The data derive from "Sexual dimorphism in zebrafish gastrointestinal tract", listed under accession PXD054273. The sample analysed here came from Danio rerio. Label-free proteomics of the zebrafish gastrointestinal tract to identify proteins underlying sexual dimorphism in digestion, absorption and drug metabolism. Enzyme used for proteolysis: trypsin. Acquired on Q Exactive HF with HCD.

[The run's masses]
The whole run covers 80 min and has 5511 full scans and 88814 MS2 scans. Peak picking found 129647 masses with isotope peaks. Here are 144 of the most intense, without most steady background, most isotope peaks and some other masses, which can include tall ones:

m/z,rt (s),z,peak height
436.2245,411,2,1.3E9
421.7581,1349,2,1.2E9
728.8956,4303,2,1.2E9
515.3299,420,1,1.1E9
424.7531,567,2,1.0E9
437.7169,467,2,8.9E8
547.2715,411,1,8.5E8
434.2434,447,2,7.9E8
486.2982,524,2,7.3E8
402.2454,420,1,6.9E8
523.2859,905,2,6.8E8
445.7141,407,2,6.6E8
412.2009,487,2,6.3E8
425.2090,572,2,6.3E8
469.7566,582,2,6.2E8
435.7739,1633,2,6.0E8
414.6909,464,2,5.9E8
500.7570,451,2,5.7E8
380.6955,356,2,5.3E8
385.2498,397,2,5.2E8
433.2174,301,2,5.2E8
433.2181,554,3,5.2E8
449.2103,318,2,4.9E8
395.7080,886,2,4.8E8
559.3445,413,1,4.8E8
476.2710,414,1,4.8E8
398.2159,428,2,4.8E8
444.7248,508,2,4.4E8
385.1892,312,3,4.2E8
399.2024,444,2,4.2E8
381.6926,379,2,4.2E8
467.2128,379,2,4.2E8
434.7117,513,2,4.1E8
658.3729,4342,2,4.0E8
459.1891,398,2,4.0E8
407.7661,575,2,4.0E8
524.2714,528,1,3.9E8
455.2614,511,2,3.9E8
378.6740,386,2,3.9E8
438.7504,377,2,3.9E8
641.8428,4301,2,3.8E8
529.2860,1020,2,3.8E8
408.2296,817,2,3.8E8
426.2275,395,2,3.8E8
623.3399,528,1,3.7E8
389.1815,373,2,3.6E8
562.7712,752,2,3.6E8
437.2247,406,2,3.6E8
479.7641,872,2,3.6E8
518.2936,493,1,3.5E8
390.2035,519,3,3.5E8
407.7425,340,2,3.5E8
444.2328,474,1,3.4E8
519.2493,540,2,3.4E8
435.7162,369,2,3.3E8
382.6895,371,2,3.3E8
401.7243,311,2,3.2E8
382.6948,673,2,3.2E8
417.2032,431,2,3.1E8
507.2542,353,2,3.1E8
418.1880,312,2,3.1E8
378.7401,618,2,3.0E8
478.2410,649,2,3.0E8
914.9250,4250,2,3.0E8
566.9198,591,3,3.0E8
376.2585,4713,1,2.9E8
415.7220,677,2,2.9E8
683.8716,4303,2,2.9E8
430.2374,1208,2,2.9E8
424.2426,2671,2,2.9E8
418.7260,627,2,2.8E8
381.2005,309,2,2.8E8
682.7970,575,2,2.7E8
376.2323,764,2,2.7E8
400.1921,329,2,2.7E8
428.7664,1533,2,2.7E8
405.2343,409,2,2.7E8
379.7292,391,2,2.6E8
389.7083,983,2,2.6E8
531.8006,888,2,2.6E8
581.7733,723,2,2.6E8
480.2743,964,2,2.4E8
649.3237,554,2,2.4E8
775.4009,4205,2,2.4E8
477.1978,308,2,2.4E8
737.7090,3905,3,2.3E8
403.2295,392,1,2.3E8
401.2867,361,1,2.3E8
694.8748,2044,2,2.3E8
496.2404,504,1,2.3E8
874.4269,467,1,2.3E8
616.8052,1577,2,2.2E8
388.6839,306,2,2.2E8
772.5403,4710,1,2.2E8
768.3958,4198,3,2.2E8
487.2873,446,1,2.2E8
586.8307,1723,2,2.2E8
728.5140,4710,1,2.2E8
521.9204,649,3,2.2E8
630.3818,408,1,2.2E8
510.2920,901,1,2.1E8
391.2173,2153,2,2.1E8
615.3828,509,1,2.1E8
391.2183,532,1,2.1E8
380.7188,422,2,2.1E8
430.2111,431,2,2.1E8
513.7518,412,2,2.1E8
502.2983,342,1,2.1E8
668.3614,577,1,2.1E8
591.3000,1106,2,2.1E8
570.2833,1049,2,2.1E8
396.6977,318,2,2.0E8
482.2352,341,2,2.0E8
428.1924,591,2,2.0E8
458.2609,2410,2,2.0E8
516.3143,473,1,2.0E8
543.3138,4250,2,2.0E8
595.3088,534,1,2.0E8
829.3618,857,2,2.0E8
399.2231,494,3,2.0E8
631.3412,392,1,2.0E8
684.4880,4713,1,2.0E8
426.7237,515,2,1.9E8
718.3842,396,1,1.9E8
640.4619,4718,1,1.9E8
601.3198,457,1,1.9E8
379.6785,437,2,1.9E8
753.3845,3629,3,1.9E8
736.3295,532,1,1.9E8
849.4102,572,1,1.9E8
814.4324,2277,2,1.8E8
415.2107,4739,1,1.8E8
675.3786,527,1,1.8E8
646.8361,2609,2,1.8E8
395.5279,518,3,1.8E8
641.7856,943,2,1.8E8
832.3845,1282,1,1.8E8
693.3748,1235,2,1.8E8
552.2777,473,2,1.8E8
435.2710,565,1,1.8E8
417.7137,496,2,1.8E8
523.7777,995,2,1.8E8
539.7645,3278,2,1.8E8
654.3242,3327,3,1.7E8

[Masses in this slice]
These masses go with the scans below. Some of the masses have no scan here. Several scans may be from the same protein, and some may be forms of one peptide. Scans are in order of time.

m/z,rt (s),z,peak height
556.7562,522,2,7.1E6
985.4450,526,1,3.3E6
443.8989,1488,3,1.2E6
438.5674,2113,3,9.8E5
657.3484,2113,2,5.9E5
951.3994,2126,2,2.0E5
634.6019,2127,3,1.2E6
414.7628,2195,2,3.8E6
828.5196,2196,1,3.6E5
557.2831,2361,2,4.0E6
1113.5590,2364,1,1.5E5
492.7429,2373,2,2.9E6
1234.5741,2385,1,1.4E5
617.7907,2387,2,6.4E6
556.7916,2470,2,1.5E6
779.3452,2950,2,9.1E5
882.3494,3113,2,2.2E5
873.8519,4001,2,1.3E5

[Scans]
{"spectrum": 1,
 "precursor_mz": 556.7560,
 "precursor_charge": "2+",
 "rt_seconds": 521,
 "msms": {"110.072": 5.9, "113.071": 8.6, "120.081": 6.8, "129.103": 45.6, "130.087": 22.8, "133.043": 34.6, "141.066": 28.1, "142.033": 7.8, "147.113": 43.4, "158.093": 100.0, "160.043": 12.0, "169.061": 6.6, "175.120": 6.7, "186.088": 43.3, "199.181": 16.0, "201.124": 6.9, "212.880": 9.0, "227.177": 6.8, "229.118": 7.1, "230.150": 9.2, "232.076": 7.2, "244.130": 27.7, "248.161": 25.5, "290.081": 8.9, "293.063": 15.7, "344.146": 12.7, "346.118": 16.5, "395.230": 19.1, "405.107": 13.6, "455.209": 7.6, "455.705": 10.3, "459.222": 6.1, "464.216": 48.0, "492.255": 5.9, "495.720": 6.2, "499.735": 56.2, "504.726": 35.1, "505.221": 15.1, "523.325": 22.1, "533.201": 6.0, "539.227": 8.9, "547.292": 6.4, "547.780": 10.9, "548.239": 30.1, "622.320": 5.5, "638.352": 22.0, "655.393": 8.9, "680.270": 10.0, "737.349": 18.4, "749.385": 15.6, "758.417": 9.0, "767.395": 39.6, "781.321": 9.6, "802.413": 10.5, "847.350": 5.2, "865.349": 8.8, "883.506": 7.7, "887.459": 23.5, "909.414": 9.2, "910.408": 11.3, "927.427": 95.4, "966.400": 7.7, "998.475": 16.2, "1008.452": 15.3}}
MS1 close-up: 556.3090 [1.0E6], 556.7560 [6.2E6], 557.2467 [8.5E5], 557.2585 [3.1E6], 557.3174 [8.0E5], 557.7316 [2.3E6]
Fragment ions:
mz,ion
158.093,a2
927.427,y7
499.735,y8²⁺
464.216,y7²⁺
129.103,y1-H2O
147.113,y1
186.088,b2
767.395,y6
133.043,immonium C(cam)
548.239,precursor-NH3²⁺
244.130,internal-DK
248.161,y2
130.087,y1-NH3
523.325,y4
638.352,y5
395.230,y3
346.118,b3
749.385,y6-H2O
405.107,internal-C[+57.0215]ED
455.705,y7-NH3²⁺
230.150,y2-H2O
909.414,y7-H2O
290.081,internal-C[+57.0215]E
865.349,b7
966.400,b8
455.209,y7-H2O²⁺
232.076,internal-AC[+57.0215]
120.081,immonium F
169.061,b2-NH3
533.201,internal-C[+57.0215]EDK
847.350,b7-H2O
Peptide call: NAC[+57.0215]EDKFTK (very strong)
From: Xanthine dehydrogenase/oxidase (xdh, E7F022)

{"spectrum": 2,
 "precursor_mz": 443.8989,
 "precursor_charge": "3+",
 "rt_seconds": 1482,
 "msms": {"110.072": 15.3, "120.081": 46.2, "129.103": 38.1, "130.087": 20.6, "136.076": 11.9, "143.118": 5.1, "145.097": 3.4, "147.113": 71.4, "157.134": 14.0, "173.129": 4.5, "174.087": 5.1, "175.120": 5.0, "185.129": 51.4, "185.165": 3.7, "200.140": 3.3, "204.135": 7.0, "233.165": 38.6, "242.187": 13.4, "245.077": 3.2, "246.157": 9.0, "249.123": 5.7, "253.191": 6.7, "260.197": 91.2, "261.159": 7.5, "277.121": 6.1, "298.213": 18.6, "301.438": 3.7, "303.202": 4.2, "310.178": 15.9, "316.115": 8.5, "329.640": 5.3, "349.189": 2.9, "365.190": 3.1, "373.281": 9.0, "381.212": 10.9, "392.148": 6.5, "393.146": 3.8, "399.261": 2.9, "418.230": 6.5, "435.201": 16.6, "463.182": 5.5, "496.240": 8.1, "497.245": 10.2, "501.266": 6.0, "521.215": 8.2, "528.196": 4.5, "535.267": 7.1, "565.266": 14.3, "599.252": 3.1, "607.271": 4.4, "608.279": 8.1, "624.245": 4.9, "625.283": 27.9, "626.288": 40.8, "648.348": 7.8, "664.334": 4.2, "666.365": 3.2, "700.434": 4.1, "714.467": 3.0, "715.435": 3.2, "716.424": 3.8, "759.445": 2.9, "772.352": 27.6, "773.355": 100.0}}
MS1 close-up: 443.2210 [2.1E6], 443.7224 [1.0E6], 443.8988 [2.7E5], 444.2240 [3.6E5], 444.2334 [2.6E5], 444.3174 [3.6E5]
Fragment ions:
mz,ion
147.113,y1
129.103,y1-H2O
130.087,y1-NH3
110.072,immonium H
565.266,y5
648.348,b6-H2O
535.267,b5-H2O
204.135,y2
418.230,y4
501.266,y5-CH4SO
664.334,y6
303.202,y3
200.140,a2
666.365,b6
365.190,b3
Peptide call: NLHTSIVM[+15.9949]DVGK (very strong)
From: Xanthine dehydrogenase/oxidase (xdh, E7F022)

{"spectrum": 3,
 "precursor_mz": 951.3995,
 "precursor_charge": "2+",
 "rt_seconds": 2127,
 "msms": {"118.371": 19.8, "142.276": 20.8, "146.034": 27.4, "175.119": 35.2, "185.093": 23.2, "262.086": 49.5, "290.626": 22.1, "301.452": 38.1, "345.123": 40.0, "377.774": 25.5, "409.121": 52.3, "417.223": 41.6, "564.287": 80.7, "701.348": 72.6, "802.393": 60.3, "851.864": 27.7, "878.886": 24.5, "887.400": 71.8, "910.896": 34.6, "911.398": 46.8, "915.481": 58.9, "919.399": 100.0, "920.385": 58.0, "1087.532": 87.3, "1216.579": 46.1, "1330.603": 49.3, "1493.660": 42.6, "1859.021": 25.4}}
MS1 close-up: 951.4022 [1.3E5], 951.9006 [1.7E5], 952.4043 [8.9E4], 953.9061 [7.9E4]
Fragment ions:
mz,ion
919.399,precursor-CH4SO²⁺
1087.532,y9
564.287,y4
701.348,y5
802.393,y6
915.481,y7
409.121,b3
262.086,b2
1330.603,y11
1216.579,y10
1493.660,y12
417.223,y3
345.123,b3-CH4SO
175.119,y1
Peptide call: M[+15.9949]NM[+15.9949]YNEGDLTHFNQR (very strong)
From: Xanthine dehydrogenase/oxidase (xdh, E7F022)

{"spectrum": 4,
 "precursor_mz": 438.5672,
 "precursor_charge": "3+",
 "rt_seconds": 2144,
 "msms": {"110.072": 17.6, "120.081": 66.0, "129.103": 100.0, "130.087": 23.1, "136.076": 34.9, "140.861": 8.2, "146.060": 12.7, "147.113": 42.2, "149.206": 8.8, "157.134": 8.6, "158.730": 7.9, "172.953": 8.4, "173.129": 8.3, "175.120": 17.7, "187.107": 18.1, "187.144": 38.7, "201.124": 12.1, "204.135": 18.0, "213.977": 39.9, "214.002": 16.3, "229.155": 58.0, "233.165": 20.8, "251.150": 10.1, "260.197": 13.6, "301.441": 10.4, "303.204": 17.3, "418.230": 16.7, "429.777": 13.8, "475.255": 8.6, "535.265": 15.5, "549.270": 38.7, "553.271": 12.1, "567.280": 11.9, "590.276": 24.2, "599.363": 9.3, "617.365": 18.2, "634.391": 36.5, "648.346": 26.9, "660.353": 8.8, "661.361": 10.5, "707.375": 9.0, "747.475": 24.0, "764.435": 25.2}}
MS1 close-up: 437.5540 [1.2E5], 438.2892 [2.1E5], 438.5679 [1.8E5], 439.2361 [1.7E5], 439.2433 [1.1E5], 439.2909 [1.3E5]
Compared with scan 2, this peptide measures about 16.00 Da lighter. Recurring here: scan 2's y1, y2, y3 and y4. Moved by the same mass: that scan's y5 to 549.270, y6 to 648.346.
Fragment ions:
mz,ion
129.103,y1-H2O
147.113,y1
549.270,y5
648.346,y6
130.087,y1-NH3
187.107,y2-NH3
204.135,y2
110.072,immonium H
303.204,y3
418.230,y4
535.265,b5-H2O
553.271,b5
475.255,y9²⁺
Peptide call: NLHTSIVMDVGK (very strong)
From: Xanthine dehydrogenase/oxidase (xdh, E7F022)

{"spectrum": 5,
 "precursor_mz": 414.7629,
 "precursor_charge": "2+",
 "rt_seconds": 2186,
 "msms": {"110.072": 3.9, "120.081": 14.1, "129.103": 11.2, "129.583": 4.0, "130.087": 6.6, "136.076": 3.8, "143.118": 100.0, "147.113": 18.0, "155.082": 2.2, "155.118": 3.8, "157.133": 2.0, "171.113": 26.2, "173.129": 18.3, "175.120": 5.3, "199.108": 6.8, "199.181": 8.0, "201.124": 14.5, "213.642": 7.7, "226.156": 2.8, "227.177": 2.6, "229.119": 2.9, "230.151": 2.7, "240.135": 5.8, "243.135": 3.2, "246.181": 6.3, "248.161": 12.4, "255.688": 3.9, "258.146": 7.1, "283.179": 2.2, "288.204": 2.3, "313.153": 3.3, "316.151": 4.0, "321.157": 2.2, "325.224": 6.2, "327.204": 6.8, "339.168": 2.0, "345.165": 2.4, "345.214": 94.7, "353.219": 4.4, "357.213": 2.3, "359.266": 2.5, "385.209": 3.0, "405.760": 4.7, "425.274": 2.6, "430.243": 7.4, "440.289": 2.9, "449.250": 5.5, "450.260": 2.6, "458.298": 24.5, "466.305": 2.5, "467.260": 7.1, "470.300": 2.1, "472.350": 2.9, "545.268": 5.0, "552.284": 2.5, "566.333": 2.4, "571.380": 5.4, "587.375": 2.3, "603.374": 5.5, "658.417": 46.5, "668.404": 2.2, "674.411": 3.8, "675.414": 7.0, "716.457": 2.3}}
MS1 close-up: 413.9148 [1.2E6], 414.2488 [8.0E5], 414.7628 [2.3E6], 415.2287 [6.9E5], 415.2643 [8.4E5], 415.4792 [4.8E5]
Fragment ions:
mz,ion
143.118,a2
345.214,y3
658.417,y6
171.113,b2
458.298,y4
173.129,internal-LS-CO
147.113,y1
201.124,internal-LS
248.161,y2
129.103,y1-H2O
199.181,internal-II-CO
258.146,b3
327.204,y3-H2O
199.108,internal-PT
130.087,y1-NH3
240.135,b3-H2O
571.380,y5
405.760,precursor-H2O²⁺
353.219,b4-H2O
440.289,y4-H2O
230.151,a3
227.177,internal-II
425.274,internal-IIPT
466.305,b5-H2O
Peptide call: GLSIIPTK (very strong)
From: Xanthine dehydrogenase/oxidase (xdh, E7F022)
Likely also present: KPGPSVSDLIVK (3+), giving b2 226.156, y2 246.181, b3 283.179, y3 359.266, b5 467.260, y4 472.350, b6 566.333, y5 587.375, y6 674.411

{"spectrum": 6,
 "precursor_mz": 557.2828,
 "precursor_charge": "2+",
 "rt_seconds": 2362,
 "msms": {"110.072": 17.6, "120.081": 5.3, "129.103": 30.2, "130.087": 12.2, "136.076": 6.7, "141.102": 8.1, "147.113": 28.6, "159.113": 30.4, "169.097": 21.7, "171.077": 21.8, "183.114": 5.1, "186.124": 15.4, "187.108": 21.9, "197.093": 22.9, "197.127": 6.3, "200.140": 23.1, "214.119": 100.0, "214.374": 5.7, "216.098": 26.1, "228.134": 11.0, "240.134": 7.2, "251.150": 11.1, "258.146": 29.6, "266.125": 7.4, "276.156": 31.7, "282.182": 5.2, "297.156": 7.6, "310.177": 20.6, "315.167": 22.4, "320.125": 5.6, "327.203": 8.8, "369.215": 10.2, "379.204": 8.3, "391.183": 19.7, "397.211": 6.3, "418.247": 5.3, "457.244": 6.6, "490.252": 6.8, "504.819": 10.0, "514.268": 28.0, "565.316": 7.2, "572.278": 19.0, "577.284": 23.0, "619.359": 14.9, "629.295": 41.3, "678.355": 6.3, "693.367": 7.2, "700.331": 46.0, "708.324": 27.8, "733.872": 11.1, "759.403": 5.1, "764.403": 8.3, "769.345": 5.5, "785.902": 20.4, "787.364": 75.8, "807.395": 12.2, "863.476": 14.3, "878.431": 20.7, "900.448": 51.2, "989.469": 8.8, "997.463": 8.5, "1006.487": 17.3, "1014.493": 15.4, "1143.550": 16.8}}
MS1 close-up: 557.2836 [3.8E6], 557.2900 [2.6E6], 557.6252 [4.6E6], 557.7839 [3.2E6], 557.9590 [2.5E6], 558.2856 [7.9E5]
Fragment ions:
mz,ion
214.119,b2
787.364,y7
900.448,y8
700.331,y6
629.295,y5
129.103,y1-H2O
147.113,y1
514.268,y4
200.140,internal-NL-CO
197.093,b2-NH3
315.167,internal-NLS
310.177,y2
186.124,a2
1014.493,y9
130.087,y1-NH3
228.134,internal-NL
327.203,b3
997.463,y9-NH3
297.156,internal-NLS-H2O
136.076,immonium Y
457.244,y3
397.211,b4-NH3
320.125,internal-N[+0.9840]GF
120.081,immonium F
Peptide call: VNLSAN[+0.9840]GFYK (very strong)
From: Xanthine dehydrogenase/oxidase (xdh, E7F022)

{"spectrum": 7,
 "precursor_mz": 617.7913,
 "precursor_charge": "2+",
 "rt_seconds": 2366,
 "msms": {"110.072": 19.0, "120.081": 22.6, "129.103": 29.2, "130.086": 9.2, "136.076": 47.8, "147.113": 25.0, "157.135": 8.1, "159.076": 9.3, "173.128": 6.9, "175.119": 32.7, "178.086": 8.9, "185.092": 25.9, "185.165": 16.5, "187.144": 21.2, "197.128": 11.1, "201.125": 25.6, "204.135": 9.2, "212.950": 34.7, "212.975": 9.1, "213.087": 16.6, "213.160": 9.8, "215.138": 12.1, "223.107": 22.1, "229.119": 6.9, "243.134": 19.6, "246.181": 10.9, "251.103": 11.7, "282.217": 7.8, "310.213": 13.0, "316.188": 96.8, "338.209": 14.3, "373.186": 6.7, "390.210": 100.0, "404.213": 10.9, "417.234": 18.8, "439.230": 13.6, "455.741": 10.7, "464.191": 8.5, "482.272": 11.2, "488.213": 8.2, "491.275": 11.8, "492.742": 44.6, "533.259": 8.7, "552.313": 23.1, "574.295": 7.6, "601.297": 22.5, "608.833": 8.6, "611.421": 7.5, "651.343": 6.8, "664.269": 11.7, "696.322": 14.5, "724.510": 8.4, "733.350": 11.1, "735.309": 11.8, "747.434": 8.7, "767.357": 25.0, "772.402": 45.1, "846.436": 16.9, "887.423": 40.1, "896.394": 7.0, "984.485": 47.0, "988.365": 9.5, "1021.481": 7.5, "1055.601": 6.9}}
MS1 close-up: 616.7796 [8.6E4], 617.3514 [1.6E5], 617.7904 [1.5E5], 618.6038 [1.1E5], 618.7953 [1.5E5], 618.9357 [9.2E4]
Fragment ions:
mz,ion
136.076,immonium Y
984.485,y8
772.402,y6
492.742,y8²⁺
887.423,y7
175.119,y1
552.313,y4
223.107,a2
439.230,y3
251.103,b2
Peptide call: YSPDGYLYTR (very strong)
From: Xanthine dehydrogenase/oxidase (xdh, E7F022)

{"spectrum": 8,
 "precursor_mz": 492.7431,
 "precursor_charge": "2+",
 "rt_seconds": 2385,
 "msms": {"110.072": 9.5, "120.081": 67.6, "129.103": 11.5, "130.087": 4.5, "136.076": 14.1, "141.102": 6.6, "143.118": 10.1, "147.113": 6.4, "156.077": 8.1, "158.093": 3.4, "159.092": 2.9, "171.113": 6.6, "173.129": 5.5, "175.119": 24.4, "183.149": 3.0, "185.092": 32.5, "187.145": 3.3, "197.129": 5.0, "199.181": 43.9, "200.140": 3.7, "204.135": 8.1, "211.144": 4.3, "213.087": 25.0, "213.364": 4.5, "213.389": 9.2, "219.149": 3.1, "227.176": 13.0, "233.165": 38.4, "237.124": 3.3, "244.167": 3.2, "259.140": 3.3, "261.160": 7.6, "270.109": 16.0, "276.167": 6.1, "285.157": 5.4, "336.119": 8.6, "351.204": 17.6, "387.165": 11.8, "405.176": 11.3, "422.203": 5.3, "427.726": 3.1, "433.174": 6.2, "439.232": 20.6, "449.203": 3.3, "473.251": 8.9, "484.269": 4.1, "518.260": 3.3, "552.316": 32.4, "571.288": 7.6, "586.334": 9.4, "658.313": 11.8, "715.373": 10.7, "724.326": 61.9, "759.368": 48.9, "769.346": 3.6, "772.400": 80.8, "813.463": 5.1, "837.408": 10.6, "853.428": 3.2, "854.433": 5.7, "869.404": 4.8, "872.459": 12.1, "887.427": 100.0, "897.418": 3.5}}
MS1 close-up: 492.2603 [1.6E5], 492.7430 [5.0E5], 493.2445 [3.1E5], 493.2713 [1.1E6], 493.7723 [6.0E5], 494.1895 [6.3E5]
Relative to scan 7, this peptide measures about 250.10 Da lighter. Recurring here: scan 7's y1, y3, y4, y6 and y7.
Fragment ions:
mz,ion
887.427,y7
772.400,y6
185.092,a2
552.316,y4
213.087,b2
175.119,y1
439.232,y3
270.109,b3
136.076,immonium Y
405.176,a4
715.373,y5
336.119,internal-DGY
433.174,b4
276.167,y2
422.203,y3-NH3
158.093,y1-NH3
259.140,y2-NH3
449.203,internal-DGYL
Peptide call: PDGYLYTR (very strong)
From: Xanthine dehydrogenase/oxidase (xdh, E7F022)

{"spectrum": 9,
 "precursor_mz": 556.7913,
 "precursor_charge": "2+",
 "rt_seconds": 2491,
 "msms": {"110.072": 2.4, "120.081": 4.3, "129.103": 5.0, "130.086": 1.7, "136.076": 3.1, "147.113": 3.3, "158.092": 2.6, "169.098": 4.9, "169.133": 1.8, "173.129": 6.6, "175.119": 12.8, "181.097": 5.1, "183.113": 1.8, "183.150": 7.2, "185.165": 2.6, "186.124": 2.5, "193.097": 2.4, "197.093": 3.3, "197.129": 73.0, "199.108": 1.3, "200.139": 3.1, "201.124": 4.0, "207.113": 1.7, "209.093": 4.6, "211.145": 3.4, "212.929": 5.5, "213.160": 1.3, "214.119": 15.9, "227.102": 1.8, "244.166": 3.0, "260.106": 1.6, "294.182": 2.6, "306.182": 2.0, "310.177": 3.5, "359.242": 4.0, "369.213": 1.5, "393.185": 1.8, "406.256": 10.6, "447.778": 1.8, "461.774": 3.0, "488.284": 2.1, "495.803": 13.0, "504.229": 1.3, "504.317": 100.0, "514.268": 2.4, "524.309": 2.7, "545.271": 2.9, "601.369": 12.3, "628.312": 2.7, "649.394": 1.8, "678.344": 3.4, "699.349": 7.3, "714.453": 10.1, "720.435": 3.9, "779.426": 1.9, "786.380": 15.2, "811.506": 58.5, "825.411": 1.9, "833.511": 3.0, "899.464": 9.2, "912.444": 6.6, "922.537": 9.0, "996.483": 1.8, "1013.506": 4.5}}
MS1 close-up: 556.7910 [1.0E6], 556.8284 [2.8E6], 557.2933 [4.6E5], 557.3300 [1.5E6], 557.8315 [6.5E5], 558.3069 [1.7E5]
Against scan 6, this peptide measures about 0.98 Da lighter. The peaks in common include scan 6's b2, y1, y2 and y4. Shifted by that mass: scan 6's y5 to 628.312, y6 to 699.349, y7 to 786.380, y8 to 899.464, y9 to 1013.506.
Fragment ions:
mz,ion
214.119,b2
786.380,y7
899.464,y8
699.349,y6
129.103,y1-H2O
1013.506,y9
120.081,immonium F
310.177,y2
197.093,b2-NH3
147.113,y1
136.076,immonium Y
628.312,y5
186.124,a2
514.268,y4
996.483,y9-NH3
130.086,y1-NH3
Peptide call: VNLSANGFYK (very strong)
From: Xanthine dehydrogenase/oxidase (xdh, E7F022)

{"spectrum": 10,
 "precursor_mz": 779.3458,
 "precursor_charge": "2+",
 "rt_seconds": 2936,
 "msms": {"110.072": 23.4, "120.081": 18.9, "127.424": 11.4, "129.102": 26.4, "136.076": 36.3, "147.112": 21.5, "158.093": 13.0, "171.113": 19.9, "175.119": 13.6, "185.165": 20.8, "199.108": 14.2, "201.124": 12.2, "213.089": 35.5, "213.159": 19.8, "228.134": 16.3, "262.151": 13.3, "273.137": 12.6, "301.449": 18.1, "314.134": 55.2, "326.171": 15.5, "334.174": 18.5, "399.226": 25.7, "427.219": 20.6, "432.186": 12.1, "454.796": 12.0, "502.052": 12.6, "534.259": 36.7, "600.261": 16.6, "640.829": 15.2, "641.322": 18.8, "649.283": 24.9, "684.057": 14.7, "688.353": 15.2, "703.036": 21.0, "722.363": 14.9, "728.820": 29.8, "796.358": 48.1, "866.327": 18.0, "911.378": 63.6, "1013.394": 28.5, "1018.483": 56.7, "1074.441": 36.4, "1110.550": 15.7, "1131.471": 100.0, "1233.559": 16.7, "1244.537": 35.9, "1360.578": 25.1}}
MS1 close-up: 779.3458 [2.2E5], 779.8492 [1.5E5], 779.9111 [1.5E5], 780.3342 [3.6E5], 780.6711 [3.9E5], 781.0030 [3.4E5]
Fragment ions:
mz,ion
1131.471,y10
911.378,y8
314.134,b3
796.358,y7
534.259,y5
1074.441,y9
136.076,immonium Y
1244.537,y11
213.089,internal-PD
728.820,y13²⁺
399.226,a4
649.283,y6
427.219,b4
171.113,a2
120.081,immonium F
334.174,internal-LGY
326.171,internal-PDL
199.108,b2
175.119,y1
158.093,y1-NH3
Peptide call: TPDLGYDFDTNSGR (very strong)
From: Xanthine dehydrogenase/oxidase (xdh, E7F022)

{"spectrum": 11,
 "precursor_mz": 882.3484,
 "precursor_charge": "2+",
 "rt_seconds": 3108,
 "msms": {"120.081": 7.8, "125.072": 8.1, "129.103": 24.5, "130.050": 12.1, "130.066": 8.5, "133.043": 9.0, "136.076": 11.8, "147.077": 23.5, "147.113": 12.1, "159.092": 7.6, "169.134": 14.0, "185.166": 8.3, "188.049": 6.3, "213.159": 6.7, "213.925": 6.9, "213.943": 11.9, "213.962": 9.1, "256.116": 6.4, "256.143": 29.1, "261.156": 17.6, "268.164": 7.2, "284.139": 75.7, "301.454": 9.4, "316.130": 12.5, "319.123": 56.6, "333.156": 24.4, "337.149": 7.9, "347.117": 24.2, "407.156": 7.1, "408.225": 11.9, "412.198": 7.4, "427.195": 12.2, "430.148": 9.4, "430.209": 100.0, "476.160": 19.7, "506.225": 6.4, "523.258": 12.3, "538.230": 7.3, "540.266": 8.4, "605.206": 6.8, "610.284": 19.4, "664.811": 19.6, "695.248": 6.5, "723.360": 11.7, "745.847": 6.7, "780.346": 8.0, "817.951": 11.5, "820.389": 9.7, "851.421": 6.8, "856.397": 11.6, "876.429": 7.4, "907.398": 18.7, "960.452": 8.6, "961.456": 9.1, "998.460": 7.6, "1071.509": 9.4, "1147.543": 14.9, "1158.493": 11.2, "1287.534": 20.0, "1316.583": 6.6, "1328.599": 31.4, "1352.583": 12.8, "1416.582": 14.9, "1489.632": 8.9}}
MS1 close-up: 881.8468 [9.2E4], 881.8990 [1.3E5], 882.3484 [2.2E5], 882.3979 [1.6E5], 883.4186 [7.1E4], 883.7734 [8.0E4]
Fragment ions:
mz,ion
319.123,a2
129.103,y1-H2O
347.117,b2
1287.534,y10
476.160,b3
610.284,y5
261.156,y2
1416.582,y11
1352.583,y11-CH4SO
523.258,y4
147.113,y1
408.225,y3
723.360,y6
1158.493,y9
133.043,a1
120.081,immonium F
998.460,y8
159.092,immonium W
605.206,b4
851.421,y7
506.225,y4-NH3
Peptide call: C[+57.0215]WEEC[+57.0215]M[+15.9949]QLSDFNK picked at isotope +1 (very strong)
From: Xanthine dehydrogenase/oxidase (xdh, E7F022)

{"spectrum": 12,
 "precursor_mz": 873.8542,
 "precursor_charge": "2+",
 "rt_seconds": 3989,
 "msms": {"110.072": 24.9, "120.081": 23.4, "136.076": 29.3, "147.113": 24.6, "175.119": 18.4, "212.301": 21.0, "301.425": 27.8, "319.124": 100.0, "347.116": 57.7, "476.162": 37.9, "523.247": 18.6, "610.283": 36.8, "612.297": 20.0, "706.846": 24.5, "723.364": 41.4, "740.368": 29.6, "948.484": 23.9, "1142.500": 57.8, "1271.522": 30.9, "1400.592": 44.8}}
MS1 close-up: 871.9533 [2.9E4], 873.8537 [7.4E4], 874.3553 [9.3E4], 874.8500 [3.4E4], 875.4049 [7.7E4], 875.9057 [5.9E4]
Fragment ions:
mz,ion
319.124,a2
1142.500,y9
347.116,b2
1400.592,y11
723.364,y6
476.162,b3
610.283,y5
1271.522,y10
147.113,y1
120.081,immonium F
523.247,y4
Peptide call: C[+57.0215]WEEC[+57.0215]MQLSDFNK (very strong)
From: Xanthine dehydrogenase/oxidase (xdh, E7F022)

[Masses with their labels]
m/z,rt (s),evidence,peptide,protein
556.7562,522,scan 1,NAC[+57.0215]EDKFTK,xdh
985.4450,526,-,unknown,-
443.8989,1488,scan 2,NLHTSIVM[+15.9949]DVGK,xdh
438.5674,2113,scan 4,NLHTSIVMDVGK,xdh
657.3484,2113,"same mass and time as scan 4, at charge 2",NLHTSIVMDVGK,xdh
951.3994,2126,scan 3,M[+15.9949]NM[+15.9949]YNEGDLTHFNQR,xdh
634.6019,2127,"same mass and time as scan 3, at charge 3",M[+15.9949]NM[+15.9949]YNEGDLTHFNQR,xdh
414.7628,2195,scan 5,GLSIIPTK,xdh
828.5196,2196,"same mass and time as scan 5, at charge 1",GLSIIPTK,xdh
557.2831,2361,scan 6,VNLSAN[+0.9840]GFYK,xdh
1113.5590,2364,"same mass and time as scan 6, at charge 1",VNLSAN[+0.9840]GFYK,xdh
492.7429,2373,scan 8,PDGYLYTR,xdh
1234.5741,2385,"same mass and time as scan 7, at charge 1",YSPDGYLYTR,xdh
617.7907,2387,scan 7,YSPDGYLYTR,xdh
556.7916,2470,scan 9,VNLSANGFYK,xdh
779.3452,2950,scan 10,TPDLGYDFDTNSGR,xdh
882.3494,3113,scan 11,C[+57.0215]WEEC[+57.0215]M[+15.9949]QLSDFNK picked at isotope +1,xdh
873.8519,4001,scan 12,C[+57.0215]WEEC[+57.0215]MQLSDFNK,xdh

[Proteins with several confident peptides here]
- Scans 1, 2, 3, 4, 5, 6, 7, 8, 9, 10, 11 and 12: 9 peptides of Xanthine dehydrogenase/oxidase (xdh, E7F022). These scans cover residues 966-980, 989-1001, 1019-1026, 1147-1170, 1195-1206, 1235-1244 and 1326-1334 of its 1351 residues.